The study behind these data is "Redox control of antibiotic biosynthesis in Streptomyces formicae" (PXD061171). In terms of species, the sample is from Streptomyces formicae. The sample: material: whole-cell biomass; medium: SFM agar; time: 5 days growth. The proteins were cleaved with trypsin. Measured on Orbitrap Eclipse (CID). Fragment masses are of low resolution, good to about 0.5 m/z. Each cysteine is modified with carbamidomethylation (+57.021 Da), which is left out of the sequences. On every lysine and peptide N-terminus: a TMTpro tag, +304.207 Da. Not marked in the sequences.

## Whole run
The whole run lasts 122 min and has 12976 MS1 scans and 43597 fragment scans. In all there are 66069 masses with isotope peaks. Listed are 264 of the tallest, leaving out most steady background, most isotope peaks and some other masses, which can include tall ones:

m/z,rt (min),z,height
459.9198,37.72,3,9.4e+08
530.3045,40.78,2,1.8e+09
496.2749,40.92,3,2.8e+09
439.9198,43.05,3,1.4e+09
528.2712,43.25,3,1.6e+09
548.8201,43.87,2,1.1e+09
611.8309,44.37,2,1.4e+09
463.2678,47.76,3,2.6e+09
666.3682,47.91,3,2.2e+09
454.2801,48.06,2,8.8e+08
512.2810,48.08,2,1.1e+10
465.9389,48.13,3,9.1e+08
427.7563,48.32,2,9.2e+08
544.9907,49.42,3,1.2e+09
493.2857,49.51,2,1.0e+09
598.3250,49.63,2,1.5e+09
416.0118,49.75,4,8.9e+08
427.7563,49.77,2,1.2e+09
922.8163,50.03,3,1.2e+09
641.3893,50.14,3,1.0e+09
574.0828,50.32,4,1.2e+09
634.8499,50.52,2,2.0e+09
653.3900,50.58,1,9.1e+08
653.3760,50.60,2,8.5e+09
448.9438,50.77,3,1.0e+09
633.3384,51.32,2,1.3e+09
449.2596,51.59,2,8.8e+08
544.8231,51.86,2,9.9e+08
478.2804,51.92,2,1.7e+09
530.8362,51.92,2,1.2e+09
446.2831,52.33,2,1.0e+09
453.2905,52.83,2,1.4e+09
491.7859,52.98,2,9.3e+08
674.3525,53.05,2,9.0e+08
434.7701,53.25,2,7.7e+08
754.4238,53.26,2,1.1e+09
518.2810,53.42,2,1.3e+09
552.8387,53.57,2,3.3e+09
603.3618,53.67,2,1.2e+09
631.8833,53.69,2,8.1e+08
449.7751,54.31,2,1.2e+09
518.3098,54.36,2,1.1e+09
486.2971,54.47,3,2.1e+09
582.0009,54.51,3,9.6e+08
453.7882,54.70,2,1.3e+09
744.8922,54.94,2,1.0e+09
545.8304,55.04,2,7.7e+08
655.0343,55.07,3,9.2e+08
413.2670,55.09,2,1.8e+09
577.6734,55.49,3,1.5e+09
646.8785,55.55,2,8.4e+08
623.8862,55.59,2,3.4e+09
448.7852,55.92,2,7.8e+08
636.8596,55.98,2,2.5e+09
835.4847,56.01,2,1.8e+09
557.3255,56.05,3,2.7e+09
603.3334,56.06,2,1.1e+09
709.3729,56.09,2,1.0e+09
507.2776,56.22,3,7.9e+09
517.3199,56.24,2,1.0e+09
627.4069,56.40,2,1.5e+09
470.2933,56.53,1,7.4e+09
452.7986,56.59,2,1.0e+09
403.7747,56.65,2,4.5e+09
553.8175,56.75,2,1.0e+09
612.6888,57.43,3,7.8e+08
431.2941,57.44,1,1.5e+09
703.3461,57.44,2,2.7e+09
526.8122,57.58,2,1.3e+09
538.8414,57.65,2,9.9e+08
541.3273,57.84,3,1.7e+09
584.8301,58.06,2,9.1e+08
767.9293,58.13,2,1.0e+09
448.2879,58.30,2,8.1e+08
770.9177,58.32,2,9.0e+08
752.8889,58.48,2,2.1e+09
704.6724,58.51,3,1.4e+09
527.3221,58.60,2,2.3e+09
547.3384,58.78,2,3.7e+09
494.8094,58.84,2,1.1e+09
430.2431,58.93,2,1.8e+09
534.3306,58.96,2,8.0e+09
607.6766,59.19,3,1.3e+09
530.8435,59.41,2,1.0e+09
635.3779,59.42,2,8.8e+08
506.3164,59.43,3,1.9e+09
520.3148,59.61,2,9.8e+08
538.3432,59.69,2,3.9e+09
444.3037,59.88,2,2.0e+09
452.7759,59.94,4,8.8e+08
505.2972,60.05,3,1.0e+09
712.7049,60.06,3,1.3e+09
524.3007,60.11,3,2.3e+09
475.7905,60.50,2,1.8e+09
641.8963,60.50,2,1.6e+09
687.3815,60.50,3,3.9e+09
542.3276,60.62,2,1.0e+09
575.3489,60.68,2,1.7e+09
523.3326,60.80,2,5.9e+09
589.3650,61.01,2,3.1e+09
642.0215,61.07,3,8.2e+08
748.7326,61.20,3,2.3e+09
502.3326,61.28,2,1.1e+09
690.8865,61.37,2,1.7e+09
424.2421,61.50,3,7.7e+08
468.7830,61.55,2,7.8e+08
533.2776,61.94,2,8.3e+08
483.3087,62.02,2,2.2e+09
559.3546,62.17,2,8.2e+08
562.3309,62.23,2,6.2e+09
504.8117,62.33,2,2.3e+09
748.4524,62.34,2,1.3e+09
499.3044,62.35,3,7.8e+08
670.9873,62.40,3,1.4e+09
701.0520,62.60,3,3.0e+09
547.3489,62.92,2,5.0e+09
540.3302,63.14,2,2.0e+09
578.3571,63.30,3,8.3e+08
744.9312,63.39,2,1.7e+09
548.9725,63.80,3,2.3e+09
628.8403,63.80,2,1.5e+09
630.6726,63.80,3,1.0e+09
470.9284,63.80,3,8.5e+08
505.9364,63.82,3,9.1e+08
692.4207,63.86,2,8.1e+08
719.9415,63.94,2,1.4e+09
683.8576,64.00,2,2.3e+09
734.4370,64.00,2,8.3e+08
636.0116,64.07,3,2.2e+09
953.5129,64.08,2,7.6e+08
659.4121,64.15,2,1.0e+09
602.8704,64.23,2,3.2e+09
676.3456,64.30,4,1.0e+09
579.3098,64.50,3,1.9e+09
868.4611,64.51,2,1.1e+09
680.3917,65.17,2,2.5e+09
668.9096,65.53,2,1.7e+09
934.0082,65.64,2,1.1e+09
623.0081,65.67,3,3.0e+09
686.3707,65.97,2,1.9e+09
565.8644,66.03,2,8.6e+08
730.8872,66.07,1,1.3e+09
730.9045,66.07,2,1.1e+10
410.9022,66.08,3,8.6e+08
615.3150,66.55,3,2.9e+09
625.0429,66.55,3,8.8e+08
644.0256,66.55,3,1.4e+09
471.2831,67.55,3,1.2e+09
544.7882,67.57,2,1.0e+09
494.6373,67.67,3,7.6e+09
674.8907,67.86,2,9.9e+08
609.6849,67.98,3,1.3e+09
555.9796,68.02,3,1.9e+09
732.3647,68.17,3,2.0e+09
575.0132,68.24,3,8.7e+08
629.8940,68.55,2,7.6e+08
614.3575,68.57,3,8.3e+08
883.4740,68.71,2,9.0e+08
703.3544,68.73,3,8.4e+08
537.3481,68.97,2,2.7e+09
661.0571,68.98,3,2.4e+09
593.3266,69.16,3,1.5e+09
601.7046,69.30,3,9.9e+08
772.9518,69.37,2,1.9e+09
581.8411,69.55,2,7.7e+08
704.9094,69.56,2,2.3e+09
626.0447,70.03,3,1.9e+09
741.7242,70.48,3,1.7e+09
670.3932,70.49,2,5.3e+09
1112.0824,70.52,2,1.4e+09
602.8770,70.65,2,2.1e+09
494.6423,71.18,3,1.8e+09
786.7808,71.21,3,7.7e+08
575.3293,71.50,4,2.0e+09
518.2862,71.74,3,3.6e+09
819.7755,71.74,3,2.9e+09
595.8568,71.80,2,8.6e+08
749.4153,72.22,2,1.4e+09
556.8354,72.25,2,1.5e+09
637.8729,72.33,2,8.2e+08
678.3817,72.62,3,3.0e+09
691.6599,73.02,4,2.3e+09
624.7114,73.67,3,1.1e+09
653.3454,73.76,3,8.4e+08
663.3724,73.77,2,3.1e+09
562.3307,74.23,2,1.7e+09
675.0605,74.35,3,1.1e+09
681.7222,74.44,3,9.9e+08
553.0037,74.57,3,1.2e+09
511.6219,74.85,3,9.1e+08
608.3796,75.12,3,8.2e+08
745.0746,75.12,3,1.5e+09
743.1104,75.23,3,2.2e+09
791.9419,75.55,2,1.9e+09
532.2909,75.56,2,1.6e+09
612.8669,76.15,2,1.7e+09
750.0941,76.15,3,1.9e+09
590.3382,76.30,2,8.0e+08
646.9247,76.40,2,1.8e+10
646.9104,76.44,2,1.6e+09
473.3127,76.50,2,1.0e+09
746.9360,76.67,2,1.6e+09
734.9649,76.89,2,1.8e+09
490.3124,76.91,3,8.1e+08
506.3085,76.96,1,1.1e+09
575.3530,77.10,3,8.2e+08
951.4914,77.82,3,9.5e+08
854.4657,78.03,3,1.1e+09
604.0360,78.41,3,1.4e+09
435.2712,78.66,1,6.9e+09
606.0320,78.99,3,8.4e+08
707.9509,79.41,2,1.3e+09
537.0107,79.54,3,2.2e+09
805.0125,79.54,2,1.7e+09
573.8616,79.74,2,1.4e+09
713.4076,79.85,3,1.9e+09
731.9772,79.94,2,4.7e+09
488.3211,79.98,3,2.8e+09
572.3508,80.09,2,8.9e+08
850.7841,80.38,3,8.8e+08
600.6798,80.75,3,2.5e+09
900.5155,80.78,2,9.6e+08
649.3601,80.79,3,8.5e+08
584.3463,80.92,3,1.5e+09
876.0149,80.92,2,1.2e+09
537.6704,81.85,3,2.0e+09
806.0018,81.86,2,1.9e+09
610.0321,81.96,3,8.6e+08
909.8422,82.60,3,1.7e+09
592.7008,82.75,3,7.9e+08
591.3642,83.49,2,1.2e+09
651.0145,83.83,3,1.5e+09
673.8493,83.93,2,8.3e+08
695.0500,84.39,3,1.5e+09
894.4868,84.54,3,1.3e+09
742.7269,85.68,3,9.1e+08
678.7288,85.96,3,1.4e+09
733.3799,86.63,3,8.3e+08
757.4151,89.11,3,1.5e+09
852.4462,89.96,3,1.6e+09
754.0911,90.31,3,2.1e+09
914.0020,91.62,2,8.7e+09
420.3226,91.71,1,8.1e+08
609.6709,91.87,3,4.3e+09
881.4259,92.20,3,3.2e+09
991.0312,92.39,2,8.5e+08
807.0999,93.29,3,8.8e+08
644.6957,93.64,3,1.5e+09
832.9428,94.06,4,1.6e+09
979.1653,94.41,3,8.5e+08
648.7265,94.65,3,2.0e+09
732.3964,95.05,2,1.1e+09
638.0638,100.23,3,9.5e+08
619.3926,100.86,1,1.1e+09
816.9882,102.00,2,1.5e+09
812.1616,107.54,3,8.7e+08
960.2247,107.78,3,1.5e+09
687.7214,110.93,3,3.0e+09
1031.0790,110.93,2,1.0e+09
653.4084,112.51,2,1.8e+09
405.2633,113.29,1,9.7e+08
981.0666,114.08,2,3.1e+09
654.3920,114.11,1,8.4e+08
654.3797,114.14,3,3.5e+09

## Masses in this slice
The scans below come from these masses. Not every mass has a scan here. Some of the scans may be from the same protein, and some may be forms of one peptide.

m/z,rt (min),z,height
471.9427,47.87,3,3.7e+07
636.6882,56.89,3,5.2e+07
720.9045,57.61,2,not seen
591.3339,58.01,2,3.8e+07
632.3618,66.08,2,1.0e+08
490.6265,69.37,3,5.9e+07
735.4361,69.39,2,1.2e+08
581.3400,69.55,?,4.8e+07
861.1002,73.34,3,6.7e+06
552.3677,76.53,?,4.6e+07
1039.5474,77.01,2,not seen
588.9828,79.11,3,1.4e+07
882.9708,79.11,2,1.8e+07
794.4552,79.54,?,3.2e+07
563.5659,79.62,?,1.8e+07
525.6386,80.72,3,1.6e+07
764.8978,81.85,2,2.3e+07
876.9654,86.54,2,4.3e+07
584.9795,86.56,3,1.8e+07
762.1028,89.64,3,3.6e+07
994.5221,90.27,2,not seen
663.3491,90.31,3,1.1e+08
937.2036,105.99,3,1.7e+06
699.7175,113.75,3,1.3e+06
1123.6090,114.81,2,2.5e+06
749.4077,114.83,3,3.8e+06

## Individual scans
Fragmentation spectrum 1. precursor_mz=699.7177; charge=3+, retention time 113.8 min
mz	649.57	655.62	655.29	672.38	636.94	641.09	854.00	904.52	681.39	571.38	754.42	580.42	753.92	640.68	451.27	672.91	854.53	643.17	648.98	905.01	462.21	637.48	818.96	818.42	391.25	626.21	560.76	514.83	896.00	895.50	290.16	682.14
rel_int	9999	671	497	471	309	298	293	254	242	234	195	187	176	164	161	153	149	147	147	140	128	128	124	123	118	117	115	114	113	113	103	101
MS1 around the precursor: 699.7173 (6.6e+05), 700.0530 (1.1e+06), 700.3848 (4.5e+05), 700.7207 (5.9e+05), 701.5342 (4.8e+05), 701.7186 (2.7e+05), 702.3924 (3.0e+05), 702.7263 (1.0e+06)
Sequences that fit:
1. LADELVTLLAYEATRD, probability 90%
From: Uracil phosphoribosyltransferase (upp, A0A291QB59)
Fragment ions: 672.38 = b10++; 636.94 = b9++; 854.00 = b13++; 904.52 = b14++; 571.38 = b8-H2O++

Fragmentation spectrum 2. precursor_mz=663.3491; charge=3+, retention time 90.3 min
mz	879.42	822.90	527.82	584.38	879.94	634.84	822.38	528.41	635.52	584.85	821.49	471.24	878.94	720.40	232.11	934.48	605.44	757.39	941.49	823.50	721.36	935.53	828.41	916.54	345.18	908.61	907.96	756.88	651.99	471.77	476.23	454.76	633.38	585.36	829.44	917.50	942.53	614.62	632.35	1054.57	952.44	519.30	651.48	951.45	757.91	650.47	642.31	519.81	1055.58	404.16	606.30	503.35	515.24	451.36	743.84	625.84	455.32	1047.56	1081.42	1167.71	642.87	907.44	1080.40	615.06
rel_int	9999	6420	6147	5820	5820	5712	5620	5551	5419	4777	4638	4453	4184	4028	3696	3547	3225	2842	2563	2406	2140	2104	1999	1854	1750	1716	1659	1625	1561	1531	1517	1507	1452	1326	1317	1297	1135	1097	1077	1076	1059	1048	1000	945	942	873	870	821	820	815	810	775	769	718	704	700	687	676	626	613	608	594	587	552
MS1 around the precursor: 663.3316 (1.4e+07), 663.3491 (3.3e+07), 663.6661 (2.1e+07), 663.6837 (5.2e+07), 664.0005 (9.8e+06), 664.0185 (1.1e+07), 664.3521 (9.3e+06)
Sequences that fit:
1. SSYGEILLTDEMLGR, probability 99%
From: tRNA adenosine deaminase-associated protein (KY5_3925, A0A291QBV0)
Fragment ions: 879.42 = b13++; 822.90 = b12++; 527.82 = b7++; 584.38 = b8++; 634.84 = b9++; 821.49 = y7; 720.40 = y6; 232.11 = y2; 934.48 = y8; 605.44 = y5; 757.39 = b11++; 941.49 = b6; 721.36 = y6 isotope; 935.53 = y8 isotope; 828.41 = b5; 345.18 = y3; 907.96 = b14++; 476.23 = y4; 829.44 = b5 isotope; 942.53 = b6 isotope; 1054.57 = b7; 642.31 = b3; 1055.58 = b7 isotope; 606.30 = y5 isotope; 515.24 = y9-H2O++; 451.36 = a2; 625.84 = b9-H2O++; 1047.56 = y9; 1167.71 = b8

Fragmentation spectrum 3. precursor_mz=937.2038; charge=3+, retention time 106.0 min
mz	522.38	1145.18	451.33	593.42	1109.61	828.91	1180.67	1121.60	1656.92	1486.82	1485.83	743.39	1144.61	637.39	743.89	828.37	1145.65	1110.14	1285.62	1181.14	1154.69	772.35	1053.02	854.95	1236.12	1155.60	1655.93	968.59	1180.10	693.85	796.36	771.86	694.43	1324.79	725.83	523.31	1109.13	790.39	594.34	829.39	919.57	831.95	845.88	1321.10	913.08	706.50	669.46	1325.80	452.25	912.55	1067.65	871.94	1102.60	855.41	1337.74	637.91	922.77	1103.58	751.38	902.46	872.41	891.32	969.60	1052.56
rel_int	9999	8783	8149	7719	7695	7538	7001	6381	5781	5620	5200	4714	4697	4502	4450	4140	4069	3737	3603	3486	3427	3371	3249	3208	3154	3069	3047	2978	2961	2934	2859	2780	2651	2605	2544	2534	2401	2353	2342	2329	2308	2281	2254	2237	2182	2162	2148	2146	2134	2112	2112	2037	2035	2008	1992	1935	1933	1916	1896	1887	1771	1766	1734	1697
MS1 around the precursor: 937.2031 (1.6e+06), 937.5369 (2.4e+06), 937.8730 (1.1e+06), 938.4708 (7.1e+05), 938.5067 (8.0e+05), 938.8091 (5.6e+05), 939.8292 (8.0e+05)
Sequences that fit:
1. VVADGVDAAGGGLVGISVDFLAAK, probability 90%
From: Cytokinin riboside 5'-monophosphate phosphoribohydrolase (KY5_5649, A0A291QGM2)
Fragment ions: 522.38 = y2; 451.33 = y1; 593.42 = y3; 828.91 = b16++; 1486.82 = b14 isotope; 1485.83 = b14; 743.39 = b14++; 1144.61 = b22++; 637.39 = b12++; 1154.69 = y8; 772.35 = b15++; 1053.02 = b20++; 854.95 = y15++; 1155.60 = y8 isotope; 1655.93 = b16; 968.59 = y6; 1180.10 = b23++; 693.85 = b13++; 1324.79 = y10; 523.31 = y2 isotope; 1109.13 = b21++; 594.34 = y3 isotope; 706.50 = y4; 1325.80 = y10 isotope; 452.25 = y1 isotope; 912.55 = b18-H2O++; 1067.65 = y7; 871.94 = b17++; 1102.60 = b9; 969.60 = y6 isotope

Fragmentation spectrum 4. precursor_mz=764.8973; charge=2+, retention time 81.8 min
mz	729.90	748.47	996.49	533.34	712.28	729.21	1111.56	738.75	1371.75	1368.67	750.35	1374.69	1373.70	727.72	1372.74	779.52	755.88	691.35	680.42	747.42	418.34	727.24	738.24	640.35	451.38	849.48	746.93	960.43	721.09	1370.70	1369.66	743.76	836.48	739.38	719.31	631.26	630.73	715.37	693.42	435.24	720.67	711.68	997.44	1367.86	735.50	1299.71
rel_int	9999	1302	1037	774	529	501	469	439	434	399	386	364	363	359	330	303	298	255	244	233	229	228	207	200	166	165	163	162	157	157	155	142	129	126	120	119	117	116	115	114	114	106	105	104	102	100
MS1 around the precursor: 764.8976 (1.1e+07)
Sequences that fit:
1. IDFVGPCFGGR, probability 90%
From: Putative glycosyl transferase (KY5_2661c, A0A291Q7K3)
Fragment ions: 996.49 = y9; 533.34 = b2; 1111.56 = y10; 750.35 = y7; 779.52 = b4; 755.88 = parent-H2O++; 680.42 = b3; 418.34 = b1; 836.48 = b5; 997.44 = y9 isotope

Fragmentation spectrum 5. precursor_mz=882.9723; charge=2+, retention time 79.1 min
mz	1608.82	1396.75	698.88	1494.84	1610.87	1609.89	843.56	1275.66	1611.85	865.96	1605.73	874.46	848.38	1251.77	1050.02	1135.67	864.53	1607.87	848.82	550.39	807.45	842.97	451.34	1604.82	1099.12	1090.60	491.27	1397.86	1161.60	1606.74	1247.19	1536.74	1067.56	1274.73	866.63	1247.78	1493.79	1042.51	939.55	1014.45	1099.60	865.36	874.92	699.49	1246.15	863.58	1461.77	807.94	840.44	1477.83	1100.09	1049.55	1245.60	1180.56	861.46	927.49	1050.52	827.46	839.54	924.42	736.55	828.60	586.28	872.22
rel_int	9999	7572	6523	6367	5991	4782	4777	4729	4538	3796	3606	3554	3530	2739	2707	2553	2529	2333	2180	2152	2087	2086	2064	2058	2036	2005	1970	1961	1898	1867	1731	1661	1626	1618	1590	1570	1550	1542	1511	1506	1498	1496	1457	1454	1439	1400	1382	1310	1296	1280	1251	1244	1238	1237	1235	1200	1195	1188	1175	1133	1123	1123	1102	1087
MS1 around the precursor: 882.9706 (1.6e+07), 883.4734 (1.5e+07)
Sequences that fit:
1. WNAYVQLAGGEPR, probability 90%
From: Transferase (KY5_1644c, A0A291Q4Z4)
Fragment ions: 491.27 = b1; 1161.60 = b7-H2O; 1274.73 = y12; 1493.79 = b11; 699.49 = y7; 1049.55 = b6-NH3; 827.46 = y8; 839.54 = b4; 586.28 = y6

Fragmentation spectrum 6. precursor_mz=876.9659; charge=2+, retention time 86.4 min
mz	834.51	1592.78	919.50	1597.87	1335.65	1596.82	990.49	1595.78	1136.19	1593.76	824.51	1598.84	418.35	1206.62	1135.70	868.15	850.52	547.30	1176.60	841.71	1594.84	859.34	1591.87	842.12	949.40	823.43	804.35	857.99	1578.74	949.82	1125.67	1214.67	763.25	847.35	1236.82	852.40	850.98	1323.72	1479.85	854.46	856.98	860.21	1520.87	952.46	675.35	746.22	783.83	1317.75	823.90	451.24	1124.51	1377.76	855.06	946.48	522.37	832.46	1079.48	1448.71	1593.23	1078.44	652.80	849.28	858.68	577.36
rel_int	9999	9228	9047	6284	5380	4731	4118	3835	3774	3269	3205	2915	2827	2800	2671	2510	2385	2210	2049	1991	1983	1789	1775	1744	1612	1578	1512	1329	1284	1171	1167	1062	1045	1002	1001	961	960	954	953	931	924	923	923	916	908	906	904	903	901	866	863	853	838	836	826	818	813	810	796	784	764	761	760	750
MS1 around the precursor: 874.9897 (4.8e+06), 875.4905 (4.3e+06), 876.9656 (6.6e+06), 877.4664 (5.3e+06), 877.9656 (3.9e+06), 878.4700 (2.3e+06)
Sequences that fit:
1. IEQEDAWFGVVR, probability 99%
From: tRNA adenosine deaminase-associated protein (KY5_3925, A0A291QBV0)
Fragment ions: 834.51 = y7; 919.50 = b5; 1335.65 = y11; 990.49 = b6; 418.35 = b1; 1206.62 = y10; 868.15 = parent-H2O++; 547.30 = b2; 1176.60 = b7; 949.40 = y8; 804.35 = b4; 1578.74 = b11; 1323.72 = b8; 1479.85 = b10; 675.35 = b3; 1078.44 = y9; 577.36 = y5

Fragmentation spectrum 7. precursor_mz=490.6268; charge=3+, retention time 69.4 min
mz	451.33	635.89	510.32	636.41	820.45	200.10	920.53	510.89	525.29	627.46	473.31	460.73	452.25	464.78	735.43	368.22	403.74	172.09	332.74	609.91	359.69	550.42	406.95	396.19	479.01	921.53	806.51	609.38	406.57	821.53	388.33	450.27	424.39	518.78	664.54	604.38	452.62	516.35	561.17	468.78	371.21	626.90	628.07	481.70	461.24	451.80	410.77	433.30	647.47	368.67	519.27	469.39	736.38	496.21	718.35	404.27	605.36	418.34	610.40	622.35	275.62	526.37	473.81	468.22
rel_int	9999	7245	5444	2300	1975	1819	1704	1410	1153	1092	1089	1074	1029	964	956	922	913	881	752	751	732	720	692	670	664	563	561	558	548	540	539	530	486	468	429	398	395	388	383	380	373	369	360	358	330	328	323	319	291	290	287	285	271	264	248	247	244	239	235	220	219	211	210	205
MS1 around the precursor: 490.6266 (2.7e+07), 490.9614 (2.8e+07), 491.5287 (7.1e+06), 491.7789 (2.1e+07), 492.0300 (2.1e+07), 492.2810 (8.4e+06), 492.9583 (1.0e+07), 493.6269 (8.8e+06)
Sequences that fit:
1. IMGEGQVK, probability 95%
From: PspA-associated domain-containing protein (KY5_2151c, A0A291Q624)
Fragment ions: 451.33 = y1; 510.32 = b7++; 920.53 = b6; 460.73 = b6++; 735.43 = b4 or y4; 368.22 = y4++ or b4++; 550.42 = y2; 418.34 = b1

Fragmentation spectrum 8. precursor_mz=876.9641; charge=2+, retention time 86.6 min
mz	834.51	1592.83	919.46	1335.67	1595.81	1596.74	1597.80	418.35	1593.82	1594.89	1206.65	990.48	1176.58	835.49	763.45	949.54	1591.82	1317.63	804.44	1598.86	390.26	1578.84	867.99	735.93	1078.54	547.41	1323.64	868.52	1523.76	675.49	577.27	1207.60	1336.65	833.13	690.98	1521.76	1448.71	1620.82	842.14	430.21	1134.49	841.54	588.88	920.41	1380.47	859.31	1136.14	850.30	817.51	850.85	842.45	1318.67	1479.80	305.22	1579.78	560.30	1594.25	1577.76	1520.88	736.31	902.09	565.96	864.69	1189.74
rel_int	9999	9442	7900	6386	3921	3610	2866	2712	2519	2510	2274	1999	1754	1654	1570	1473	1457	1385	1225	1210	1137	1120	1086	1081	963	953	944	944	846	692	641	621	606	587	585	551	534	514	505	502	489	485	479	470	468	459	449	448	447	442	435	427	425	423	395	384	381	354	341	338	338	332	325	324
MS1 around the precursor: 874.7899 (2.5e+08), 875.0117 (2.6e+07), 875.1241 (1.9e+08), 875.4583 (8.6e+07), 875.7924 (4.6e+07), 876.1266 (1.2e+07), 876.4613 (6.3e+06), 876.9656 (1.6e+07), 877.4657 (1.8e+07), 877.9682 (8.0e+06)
The same precursor as scan 6 and at about the same time. Shared peaks include scan 6's b10, b11, y5, y7, y8, y9, y10 and y11.
Sequences that fit:
1. IEQEDAWFGVVR, probability 99%
From: tRNA adenosine deaminase-associated protein (KY5_3925, A0A291QBV0)
Fragment ions: 834.51 = y7; 919.46 = b5; 1335.67 = y11; 418.35 = b1; 1206.65 = y10; 990.48 = b6; 1176.58 = b7; 835.49 = y7 isotope; 763.45 = y6; 949.54 = y8; 1317.63 = y11-H2O; 804.44 = b4; 390.26 = a1; 1578.84 = b11; 867.99 = parent-H2O++; 1078.54 = y9; 547.41 = b2; 1323.64 = b8; 675.49 = b3; 577.27 = y5; 1207.60 = y10 isotope; 1336.65 = y11 isotope; 430.21 = y4; 920.41 = b5 isotope; 817.51 = y7-NH3; 1479.80 = b10; 1579.78 = b11 isotope; 560.30 = y5-NH3

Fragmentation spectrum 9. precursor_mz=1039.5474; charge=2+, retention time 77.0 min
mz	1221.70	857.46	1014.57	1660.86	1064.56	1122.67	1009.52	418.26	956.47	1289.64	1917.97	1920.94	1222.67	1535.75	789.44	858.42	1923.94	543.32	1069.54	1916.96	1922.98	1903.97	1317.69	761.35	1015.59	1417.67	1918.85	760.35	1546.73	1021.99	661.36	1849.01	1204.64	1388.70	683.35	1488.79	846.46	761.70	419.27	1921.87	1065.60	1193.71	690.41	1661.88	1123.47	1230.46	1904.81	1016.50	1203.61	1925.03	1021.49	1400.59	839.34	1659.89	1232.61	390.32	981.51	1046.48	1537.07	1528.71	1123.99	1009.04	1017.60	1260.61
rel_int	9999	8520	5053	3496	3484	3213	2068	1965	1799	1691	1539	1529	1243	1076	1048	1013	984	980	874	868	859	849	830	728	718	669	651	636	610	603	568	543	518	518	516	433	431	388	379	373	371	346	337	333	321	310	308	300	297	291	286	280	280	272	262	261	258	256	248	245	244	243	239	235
Sequences that fit:
1. LNEQGYIVPGLGDAGDR, probability 99%
From: Uracil phosphoribosyltransferase (upp, A0A291QB59)
Fragment ions: 1221.70 = b8; 857.46 = y9; 1660.86 = y16 or b13; 1122.67 = b7; 1009.52 = b6; 418.26 = b1 or y4; 956.47 = y10; 1289.64 = y13; 1222.67 = b8 isotope; 789.44 = b4; 858.42 = y9 isotope; 1069.54 = y11; 1903.97 = b16; 761.35 = a4; 1417.67 = y14; 760.35 = y8; 1546.73 = y15; 661.36 = b3; 1204.64 = b8-NH3; 1488.79 = b11; 846.46 = b5; 1193.71 = a8; 1904.81 = b16 isotope; 1203.61 = b8-H2O; 1400.59 = y14-NH3; 839.34 = y9-H2O; 1232.61 = y12; 390.32 = a1; 981.51 = a6; 1528.71 = y15-H2O

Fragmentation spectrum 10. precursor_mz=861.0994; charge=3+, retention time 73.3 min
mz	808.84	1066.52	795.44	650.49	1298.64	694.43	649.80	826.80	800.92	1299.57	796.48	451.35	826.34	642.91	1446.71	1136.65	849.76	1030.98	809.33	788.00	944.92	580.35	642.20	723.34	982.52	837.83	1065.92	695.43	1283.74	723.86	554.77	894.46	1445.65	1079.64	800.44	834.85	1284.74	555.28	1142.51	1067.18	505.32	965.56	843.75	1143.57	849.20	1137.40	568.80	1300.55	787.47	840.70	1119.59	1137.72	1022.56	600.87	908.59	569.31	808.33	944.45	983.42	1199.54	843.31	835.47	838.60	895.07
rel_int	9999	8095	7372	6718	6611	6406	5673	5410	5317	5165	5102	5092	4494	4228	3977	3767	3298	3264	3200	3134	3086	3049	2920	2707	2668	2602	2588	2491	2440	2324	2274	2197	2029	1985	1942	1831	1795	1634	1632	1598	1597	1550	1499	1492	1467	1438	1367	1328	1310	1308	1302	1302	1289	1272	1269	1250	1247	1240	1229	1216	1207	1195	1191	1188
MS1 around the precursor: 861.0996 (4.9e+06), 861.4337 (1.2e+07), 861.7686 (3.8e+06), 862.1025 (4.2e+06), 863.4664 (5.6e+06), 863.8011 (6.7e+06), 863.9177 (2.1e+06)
Sequences that fit:
1. AEYGADACGVFGGGGLTNEK, probability 99%
From: Assimilatory nitrate reductase large subunit (KY5_2530, A0A291Q7M0)
Fragment ions: 808.84 = b14++; 795.44 = y4; 1298.64 = b10; 694.43 = y3; 649.80 = b10++; 1299.57 = b10 isotope; 451.35 = y1; 1136.65 = y9; 944.92 = b17++; 580.35 = y2; 723.34 = b11++; 982.52 = b7; 1065.92 = b19++; 695.43 = y3 isotope; 1283.74 = y10; 1445.65 = b11; 1079.64 = y8; 800.44 = y13++; 1284.74 = y10 isotope; 1142.51 = b8; 505.32 = b2; 965.56 = y6; 1143.57 = b8 isotope; 568.80 = y9++; 1119.59 = y9-NH3; 1022.56 = y7; 908.59 = y5; 983.42 = b7 isotope; 1199.54 = b9

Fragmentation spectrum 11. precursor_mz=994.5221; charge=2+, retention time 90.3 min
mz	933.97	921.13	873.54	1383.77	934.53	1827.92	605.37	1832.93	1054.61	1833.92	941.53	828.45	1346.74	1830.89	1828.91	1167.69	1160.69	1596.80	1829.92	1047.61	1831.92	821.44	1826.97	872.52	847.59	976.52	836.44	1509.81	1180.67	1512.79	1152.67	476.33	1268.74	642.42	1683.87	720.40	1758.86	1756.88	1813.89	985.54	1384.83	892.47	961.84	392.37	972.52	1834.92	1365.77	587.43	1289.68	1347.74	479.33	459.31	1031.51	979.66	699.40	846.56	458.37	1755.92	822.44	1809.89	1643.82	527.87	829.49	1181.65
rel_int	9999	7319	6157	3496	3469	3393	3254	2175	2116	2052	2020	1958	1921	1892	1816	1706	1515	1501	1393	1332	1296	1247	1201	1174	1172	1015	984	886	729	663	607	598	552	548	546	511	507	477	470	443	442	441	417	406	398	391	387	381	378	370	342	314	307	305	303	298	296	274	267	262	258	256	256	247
Same neutral mass as scan 2, at another charge and at about the same time. Recurring here: that scan's b7, b8, y4, y5, y6, y7, y8 and y9.
Sequences that fit:
1. SSYGEILLTDEMLGR, probability 99%
From: tRNA adenosine deaminase-associated protein (KY5_3925, A0A291QBV0)
Fragment ions: 1383.77 = b10; 934.53 = y8; 605.37 = y5; 1054.61 = b7; 941.53 = b6; 828.45 = b5; 1346.74 = y12; 1167.69 = b8; 1160.69 = y10; 1596.80 = y14; 1047.61 = y9; 821.44 = y7; 1509.81 = y13; 1512.79 = b11; 476.33 = y4; 1268.74 = b9; 642.42 = b3; 720.40 = y6; 1756.88 = b13; 1813.89 = b14; 985.54 = parent-H2O++; 1384.83 = b10 isotope; 392.37 = b1; 1365.77 = b10-H2O; 587.43 = y5-H2O; 1289.68 = y11; 1347.74 = y12 isotope; 479.33 = b2; 459.31 = y4-NH3; 699.40 = b4; 458.37 = y4-H2O; 822.44 = y7 isotope; 1643.82 = b12; 829.49 = b5 isotope

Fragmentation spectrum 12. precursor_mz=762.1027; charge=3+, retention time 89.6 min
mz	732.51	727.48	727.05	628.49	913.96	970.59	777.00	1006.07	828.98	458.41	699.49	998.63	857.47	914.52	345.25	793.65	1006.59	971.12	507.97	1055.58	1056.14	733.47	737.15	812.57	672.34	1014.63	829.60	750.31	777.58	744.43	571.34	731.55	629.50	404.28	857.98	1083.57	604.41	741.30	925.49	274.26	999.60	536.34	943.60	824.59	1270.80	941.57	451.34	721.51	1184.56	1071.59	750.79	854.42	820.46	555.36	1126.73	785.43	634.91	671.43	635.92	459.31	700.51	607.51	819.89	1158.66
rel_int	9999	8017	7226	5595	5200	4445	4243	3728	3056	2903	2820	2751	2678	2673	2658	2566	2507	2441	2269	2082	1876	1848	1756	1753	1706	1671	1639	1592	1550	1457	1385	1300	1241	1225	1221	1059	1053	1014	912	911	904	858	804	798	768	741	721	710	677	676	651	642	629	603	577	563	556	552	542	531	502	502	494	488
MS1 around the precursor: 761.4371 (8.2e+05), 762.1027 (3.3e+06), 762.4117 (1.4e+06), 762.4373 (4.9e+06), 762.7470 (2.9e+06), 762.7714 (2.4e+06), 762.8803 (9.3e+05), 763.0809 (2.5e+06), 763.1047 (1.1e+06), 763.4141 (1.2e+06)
Sequences that fit:
1. VSLQPNAGSQGELAGLLAVR, probability 50%
2. VSIQPNAGSQGELAGLLAVR, probability 50%
Mass alone cannot separate the I and L versions.
From: Glycine dehydrogenase (decarboxylating) (gcvP, A0A291Q3R1)
Fragment ions (top candidate): 732.51 = b4; 628.49 = y6; 913.96 = b16++; 970.59 = b17++; 777.00 = y16++; 1006.07 = b18++; 828.98 = b14++; 458.41 = y4; 699.49 = y7; 998.63 = y10; 857.47 = b15++; 345.25 = y3; 793.65 = b13++; 507.97 = b7++; 1055.58 = b19++; 733.47 = b4 isotope; 737.15 = b12++; 812.57 = y8; 672.34 = b11++; 1014.63 = b7; 829.60 = b5; 571.34 = y5; 629.50 = y6 isotope; 404.28 = b1; 604.41 = b3; 925.49 = b6-H2O; 274.26 = y2; 999.60 = y10 isotope; 536.34 = b8++; 943.60 = b6; 1270.80 = y13; 941.57 = y9; 1071.59 = b8; 1126.73 = y11; 634.91 = b10-H2O++; 671.43 = y14++; 459.31 = y4 isotope; 700.51 = y7 isotope; 607.51 = y12++; 819.89 = b14-H2O++; 1158.66 = b9

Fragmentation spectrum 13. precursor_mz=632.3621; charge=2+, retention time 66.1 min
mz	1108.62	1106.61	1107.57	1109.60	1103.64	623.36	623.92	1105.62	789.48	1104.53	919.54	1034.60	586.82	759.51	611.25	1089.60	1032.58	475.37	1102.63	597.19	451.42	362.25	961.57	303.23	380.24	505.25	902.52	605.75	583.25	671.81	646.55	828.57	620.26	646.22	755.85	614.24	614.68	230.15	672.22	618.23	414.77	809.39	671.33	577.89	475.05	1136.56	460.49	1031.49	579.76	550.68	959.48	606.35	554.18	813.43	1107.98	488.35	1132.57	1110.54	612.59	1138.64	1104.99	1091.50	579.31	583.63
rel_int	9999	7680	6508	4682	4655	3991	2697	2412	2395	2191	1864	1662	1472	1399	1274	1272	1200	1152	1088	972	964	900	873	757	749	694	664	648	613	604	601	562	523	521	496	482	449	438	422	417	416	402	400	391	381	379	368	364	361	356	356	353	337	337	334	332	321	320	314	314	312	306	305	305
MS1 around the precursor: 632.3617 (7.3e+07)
Sequences that fit:
1. GIGNLCIGR, probability 99%
From: Transcriptional regulator, TetR family (KY5_4297, A0A291QCZ1)
Fragment ions: 623.36 = parent-H2O++; 789.48 = y7; 919.54 = b6; 759.51 = b5; 1089.60 = b8; 1032.58 = b7; 475.37 = b2; 362.25 = b1; 505.25 = y4; 646.55 = b4; 488.35 = y4-NH3

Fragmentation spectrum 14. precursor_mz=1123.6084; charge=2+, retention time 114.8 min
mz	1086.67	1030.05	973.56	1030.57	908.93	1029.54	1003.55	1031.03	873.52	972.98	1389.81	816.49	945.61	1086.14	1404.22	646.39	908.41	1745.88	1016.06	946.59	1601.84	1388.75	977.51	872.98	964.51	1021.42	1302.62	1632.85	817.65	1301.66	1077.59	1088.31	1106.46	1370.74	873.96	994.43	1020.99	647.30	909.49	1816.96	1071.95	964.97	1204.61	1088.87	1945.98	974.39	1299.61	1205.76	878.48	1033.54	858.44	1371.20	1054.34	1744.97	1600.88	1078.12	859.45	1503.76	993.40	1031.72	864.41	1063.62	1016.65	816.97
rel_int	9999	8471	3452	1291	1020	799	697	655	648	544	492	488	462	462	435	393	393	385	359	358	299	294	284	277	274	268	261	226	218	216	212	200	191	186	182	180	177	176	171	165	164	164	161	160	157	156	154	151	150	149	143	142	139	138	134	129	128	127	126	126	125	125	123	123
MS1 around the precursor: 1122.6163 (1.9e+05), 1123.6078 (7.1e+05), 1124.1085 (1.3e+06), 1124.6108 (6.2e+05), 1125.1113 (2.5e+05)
Sequences that fit:
1. DLIGLESGDALNEIAEILG, probability 90%
From: tRNA adenosine deaminase-associated protein (KY5_3925, A0A291QBV0)
Fragment ions: 816.49 = b5; 945.61 = b6; 646.39 = b3; 946.59 = b6 isotope; 1388.75 = b11; 1301.66 = y13; 647.30 = b3 isotope

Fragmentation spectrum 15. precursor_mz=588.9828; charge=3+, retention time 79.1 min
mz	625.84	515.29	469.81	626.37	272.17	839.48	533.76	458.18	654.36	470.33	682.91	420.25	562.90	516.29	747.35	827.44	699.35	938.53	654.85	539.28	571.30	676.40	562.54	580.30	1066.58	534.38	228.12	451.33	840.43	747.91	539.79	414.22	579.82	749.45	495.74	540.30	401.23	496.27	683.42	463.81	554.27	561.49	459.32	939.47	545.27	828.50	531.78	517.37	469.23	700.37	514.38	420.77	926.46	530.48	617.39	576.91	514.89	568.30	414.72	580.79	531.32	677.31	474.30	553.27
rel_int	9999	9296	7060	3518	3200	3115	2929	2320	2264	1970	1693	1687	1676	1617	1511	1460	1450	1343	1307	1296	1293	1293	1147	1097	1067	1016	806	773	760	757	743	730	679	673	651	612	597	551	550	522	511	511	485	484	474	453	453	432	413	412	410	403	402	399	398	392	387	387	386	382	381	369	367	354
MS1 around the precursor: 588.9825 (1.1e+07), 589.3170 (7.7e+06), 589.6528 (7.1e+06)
The same neutral mass as scan 5, at another charge and at about the same time. The peaks in common include that scan's b4, y7 and y8.
Sequences that fit:
1. WNAYVQLAGGEPR, probability 99%
From: Transferase (KY5_1644c, A0A291Q4Z4)
Fragment ions: 625.84 = b8++; 515.29 = y5; 469.81 = b5++; 272.17 = y2; 839.48 = b4; 533.76 = b6++; 458.18 = y4; 654.36 = b9++; 682.91 = b10++; 420.25 = b4++; 516.29 = y5 isotope; 747.35 = b11++; 827.44 = y8; 699.35 = y7; 938.53 = b5; 676.40 = b3; 1066.58 = b6; 840.43 = b4 isotope; 414.22 = y8++; 401.23 = y3; 463.81 = y9++; 459.32 = y4 isotope; 939.47 = b5 isotope; 545.27 = y10++; 828.50 = y8 isotope; 700.37 = y7 isotope; 926.46 = y9; 568.30 = y6-H2O; 677.31 = b3 isotope

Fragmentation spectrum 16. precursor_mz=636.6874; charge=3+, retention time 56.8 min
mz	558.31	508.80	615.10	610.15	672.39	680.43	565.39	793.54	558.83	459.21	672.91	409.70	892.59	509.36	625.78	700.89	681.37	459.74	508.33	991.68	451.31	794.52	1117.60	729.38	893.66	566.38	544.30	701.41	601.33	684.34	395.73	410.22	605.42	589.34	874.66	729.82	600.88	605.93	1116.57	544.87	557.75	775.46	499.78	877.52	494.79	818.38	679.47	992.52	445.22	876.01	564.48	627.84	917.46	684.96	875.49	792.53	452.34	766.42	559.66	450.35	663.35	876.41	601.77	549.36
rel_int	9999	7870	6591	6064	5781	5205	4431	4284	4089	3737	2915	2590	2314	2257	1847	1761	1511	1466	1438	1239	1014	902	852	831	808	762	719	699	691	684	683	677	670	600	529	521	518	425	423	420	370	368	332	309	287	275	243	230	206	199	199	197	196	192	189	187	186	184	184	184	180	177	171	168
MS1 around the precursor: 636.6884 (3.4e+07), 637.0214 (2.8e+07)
Sequences that fit:
1. TCDHVVVIDGGK, probability 99%
From: ABC transporter ATP-binding protein (KY5_3991c, A0A291QBC4)
Fragment ions: 558.31 = b7++; 508.80 = b6++; 615.10 = b8++; 680.43 = y4; 565.39 = y3; 793.54 = y5; 459.21 = b5++; 409.70 = b4++; 892.59 = y6; 700.89 = b10++; 508.33 = y2; 991.68 = y7; 451.31 = y1; 794.52 = y5 isotope; 729.38 = b11++; 893.66 = y6 isotope; 566.38 = b2; 775.46 = y5-H2O; 499.78 = b6-H2O++; 818.38 = b4; 992.52 = y7 isotope; 917.46 = b5; 452.34 = y1 isotope

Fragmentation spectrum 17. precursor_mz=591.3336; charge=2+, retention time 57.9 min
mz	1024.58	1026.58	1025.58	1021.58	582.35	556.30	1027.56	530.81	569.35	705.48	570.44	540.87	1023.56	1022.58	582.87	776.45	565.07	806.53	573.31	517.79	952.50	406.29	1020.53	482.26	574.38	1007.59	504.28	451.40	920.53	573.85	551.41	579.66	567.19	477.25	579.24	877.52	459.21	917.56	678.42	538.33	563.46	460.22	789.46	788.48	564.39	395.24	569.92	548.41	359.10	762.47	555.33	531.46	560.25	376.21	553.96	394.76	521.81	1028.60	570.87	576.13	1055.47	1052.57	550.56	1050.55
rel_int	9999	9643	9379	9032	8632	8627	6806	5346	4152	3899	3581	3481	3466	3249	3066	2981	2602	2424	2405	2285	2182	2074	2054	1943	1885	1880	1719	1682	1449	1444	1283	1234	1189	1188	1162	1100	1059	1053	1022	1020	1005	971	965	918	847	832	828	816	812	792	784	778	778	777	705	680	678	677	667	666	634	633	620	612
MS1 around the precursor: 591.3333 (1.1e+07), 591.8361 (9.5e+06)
Sequences that fit:
1. TWITNSR, probability 95%
From: Butyryl-CoA dehydrogenase (KY5_1013, A0A291Q2Q9)
Fragment ions: 582.35 = parent-H2O++; 705.48 = b3; 776.45 = y6; 806.53 = b4; 573.31 = y5-NH3; 406.29 = b1; 1007.59 = b6; 920.53 = b5; 477.25 = y4; 788.48 = b4-H2O; 376.21 = y3

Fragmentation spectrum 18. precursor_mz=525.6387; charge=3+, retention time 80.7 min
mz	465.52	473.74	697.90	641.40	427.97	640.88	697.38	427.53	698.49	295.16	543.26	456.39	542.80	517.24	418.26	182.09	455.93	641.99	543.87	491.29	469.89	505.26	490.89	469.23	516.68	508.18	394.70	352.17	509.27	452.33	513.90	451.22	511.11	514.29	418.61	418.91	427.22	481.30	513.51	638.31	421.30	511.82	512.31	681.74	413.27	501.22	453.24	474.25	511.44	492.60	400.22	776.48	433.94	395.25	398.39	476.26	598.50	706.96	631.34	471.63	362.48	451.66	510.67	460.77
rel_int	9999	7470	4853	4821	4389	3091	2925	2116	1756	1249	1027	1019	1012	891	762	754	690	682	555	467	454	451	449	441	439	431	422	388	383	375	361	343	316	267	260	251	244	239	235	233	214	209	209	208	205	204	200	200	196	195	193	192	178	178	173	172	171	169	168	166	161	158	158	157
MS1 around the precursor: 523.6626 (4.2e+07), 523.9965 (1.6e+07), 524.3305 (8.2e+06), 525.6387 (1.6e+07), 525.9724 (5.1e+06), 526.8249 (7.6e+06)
Sequences that fit:
1. RLEPHFPVLY, probability 90%
From: Glycine dehydrogenase (decarboxylating) (gcvP, A0A291Q3R1)
Fragment ions: 465.52 = b9+++; 697.90 = b9++; 427.97 = b8+++; 640.88 = b8++; 295.16 = y2; 543.26 = b6++; 182.09 = y1; 491.29 = y4; 469.23 = b5++; 638.31 = y5; 501.22 = y8++

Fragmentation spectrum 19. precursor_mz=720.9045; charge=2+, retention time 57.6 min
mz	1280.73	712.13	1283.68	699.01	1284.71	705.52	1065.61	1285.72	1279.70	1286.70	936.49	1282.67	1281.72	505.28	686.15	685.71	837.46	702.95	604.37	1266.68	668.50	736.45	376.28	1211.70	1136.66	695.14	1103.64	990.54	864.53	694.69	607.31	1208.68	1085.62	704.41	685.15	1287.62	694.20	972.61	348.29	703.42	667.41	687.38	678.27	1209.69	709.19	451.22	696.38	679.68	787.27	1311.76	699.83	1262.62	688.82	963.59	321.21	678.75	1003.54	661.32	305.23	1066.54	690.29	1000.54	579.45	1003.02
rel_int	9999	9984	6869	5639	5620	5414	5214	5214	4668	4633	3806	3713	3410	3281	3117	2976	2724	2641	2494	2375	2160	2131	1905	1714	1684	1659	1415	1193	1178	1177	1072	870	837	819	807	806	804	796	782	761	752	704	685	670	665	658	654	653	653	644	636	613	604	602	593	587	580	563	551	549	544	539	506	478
Sequences that fit:
1. AEVTPSTIYR, probability 99%
From: Transcriptional regulator, TetR family (KY5_0128c, A0A291Q0W9)
Fragment ions: 712.13 = parent-H2O++; 705.52 = b4; 1065.61 = y9; 936.49 = y8; 505.28 = b2; 837.46 = y7; 604.37 = b3; 1266.68 = b9; 736.45 = y6; 376.28 = b1; 1103.64 = b8; 990.54 = b7; 1085.62 = b8-H2O; 972.61 = b7-H2O; 348.29 = a1; 451.22 = y3; 321.21 = y2-NH3; 1066.54 = y9 isotope

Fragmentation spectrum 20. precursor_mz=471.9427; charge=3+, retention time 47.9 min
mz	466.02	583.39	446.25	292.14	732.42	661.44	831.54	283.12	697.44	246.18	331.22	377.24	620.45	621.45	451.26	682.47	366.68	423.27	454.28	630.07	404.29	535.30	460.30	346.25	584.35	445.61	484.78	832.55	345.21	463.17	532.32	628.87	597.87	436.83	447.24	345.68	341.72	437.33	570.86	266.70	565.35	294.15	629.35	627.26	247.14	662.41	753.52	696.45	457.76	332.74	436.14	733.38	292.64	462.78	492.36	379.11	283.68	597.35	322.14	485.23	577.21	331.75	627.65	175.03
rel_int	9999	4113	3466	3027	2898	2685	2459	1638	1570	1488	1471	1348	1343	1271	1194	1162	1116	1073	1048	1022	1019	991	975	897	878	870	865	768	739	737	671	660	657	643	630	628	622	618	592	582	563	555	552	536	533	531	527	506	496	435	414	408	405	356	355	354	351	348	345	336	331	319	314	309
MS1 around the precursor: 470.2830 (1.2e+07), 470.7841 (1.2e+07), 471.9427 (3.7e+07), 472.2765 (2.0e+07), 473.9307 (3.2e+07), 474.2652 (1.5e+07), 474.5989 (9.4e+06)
Sequences that fit:
1. VQEAVHTAVR, probability 99%
From: Transcriptional regulator, TetR family (KY5_0128c, A0A291Q0W9)
Fragment ions: 466.02 = parent-H2O+++; 583.39 = y5; 446.25 = y4; 292.14 = y5++; 732.42 = b4; 661.44 = b3; 831.54 = b5; 377.24 = y7++; 620.45 = b9++; 682.47 = y6; 404.29 = b1; 535.30 = b7++; 584.35 = y5 isotope; 484.78 = b6++; 832.55 = b5 isotope; 345.21 = y3; 532.32 = b2; 447.24 = y4 isotope; 341.72 = y6++; 570.86 = b8++; 565.35 = y5-H2O; 662.41 = b3 isotope; 753.52 = y7; 733.38 = b4 isotope

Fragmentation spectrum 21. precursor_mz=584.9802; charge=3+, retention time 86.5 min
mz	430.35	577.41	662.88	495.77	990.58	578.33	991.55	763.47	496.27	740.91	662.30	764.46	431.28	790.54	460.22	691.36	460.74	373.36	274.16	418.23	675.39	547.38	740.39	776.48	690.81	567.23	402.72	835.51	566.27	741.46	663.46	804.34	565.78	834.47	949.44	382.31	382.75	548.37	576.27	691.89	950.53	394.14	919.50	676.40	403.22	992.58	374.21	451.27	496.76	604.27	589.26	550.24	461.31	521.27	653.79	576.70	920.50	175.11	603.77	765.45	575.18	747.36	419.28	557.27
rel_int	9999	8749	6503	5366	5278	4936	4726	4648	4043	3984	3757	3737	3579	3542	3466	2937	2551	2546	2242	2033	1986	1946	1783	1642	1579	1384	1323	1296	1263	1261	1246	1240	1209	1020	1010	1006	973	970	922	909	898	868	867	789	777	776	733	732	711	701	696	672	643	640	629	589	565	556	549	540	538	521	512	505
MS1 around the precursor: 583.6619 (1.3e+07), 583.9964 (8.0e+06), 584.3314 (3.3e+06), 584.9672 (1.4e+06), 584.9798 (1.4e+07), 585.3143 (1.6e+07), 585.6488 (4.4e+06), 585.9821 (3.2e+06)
The same neutral mass as scan 6, in a different charge state and at about the same time. The peaks in common include scan 6's b2, b3, b4, b5, b6, y5, y7 and y8.
Sequences that fit:
1. IEQEDAWFGVVR, probability 99%
From: tRNA adenosine deaminase-associated protein (KY5_3925, A0A291QBV0)
Fragment ions: 430.35 = y4; 577.41 = y5; 495.77 = b6++; 990.58 = b6; 763.47 = y6; 662.30 = b8++; 431.28 = y4 isotope; 373.36 = y3; 274.16 = y2; 418.23 = y7++ or b1; 675.39 = b3; 547.38 = b2; 740.39 = b10++; 776.48 = a4; 690.81 = b9++; 804.34 = b4; 834.47 = y7; 949.44 = y8; 382.31 = y6++; 919.50 = b5; 676.40 = b3 isotope; 374.21 = y3 isotope; 920.50 = b5 isotope; 175.11 = y1; 603.77 = y10++

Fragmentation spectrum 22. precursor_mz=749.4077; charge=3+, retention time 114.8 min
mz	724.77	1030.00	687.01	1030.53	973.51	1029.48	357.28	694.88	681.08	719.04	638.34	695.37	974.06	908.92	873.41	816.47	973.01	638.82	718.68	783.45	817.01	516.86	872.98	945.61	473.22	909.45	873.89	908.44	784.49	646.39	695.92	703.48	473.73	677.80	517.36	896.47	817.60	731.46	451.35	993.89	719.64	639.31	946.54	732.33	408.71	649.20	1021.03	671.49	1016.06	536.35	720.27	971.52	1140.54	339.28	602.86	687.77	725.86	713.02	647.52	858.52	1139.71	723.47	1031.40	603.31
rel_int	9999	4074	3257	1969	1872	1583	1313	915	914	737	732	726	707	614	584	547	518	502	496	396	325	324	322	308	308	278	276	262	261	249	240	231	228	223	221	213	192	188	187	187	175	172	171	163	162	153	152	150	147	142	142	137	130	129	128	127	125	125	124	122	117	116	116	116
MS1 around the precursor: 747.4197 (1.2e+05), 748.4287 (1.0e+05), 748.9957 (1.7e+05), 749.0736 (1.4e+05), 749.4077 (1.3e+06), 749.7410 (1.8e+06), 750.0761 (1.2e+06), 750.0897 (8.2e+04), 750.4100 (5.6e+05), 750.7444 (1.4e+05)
Sequences that fit:
1. DLIGLESGDALNEIAEILG, probability 90%
From: tRNA adenosine deaminase-associated protein (KY5_3925, A0A291QBV0)
Fragment ions: 1030.00 = b17++; 694.88 = b11++; 638.34 = b10++; 973.01 = b16++; 872.98 = b14++; 945.61 = b6; 908.44 = b15++; 646.39 = b3; 703.48 = b4; 946.54 = b6 isotope; 647.52 = b3 isotope

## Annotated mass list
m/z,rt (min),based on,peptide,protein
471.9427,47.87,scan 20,VQEAVHTAVR,"Transcriptional regulator, TetR family (A0A291Q0W9)"
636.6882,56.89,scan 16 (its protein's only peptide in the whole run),TCDHVVVIDGGK,ABC transporter ATP-binding protein (A0A291QBC4) (rests on one peptide)
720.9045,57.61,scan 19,AEVTPSTIYR,"Transcriptional regulator, TetR family (A0A291Q0W9)"
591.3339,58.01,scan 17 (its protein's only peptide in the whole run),TWITNSR,Butyryl-CoA dehydrogenase (A0A291Q2Q9) (rests on one peptide)
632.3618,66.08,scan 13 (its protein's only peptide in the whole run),GIGNLCIGR,"Transcriptional regulator, TetR family (A0A291QCZ1) (rests on one peptide)"
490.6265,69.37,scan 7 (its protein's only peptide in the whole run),IMGEGQVK,PspA-associated domain-containing protein (A0A291Q624) (rests on one peptide)
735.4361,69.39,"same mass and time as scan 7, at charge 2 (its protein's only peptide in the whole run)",IMGEGQVK,PspA-associated domain-containing protein (A0A291Q624) (rests on one peptide)
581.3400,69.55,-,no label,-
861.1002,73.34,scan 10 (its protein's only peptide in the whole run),AEYGADACGVFGGGGLTNEK,Assimilatory nitrate reductase large subunit (A0A291Q7M0) (rests on one peptide)
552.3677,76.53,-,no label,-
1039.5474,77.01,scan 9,LNEQGYIVPGLGDAGDR,upp
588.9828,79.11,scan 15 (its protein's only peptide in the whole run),WNAYVQLAGGEPR,Transferase (A0A291Q4Z4) (rests on one peptide)
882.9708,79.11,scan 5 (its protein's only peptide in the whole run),WNAYVQLAGGEPR,Transferase (A0A291Q4Z4) (rests on one peptide)
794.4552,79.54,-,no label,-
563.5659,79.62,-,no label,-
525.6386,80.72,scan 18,RLEPHFPVLY,gcvP
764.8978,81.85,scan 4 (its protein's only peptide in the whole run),IDFVGPCFGGR,Putative glycosyl transferase (A0A291Q7K3) (rests on one peptide)
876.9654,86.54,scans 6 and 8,IEQEDAWFGVVR,tRNA adenosine deaminase-associated protein (A0A291QBV0)
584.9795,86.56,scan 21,IEQEDAWFGVVR,tRNA adenosine deaminase-associated protein (A0A291QBV0)
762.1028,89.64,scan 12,VSLQPNAGSQGELAGLLAVR (I or L uncertain),gcvP
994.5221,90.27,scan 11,SSYGEILLTDEMLGR,tRNA adenosine deaminase-associated protein (A0A291QBV0)
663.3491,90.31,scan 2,SSYGEILLTDEMLGR,tRNA adenosine deaminase-associated protein (A0A291QBV0)
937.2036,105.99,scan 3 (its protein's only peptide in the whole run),VVADGVDAAGGGLVGISVDFLAAK,Cytokinin riboside 5'-monophosphate phosphoribohydrolase (A0A291QGM2) (rests on one peptide)
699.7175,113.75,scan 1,LADELVTLLAYEATRD,upp
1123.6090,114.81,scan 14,DLIGLESGDALNEIAEILG,tRNA adenosine deaminase-associated protein (A0A291QBV0)
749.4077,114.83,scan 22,DLIGLESGDALNEIAEILG,tRNA adenosine deaminase-associated protein (A0A291QBV0)

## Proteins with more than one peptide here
- Scans 1 and 9: 2 peptides of Uracil phosphoribosyltransferase (upp, A0A291QB59). These scans cover residues 31-46 and 189-205 of its 211 residues.
- Scans 2, 6, 8, 11, 14, 21 and 22: 3 peptides of tRNA adenosine deaminase-associated protein (KY5_3925, A0A291QBV0). These scans cover residues 50-61, 81-95 and 158-176 of its 185 residues.
- Scans 12 and 18: 2 peptides of Glycine dehydrogenase (decarboxylating) (gcvP, A0A291Q3R1). These scans cover residues 567-586 and 797-806 of its 962 residues.
- Scans 19 and 20: 2 peptides of Transcriptional regulator, TetR family (KY5_0128c, A0A291Q0W9). These scans cover residues 11-20 and 40-49 of its 187 residues.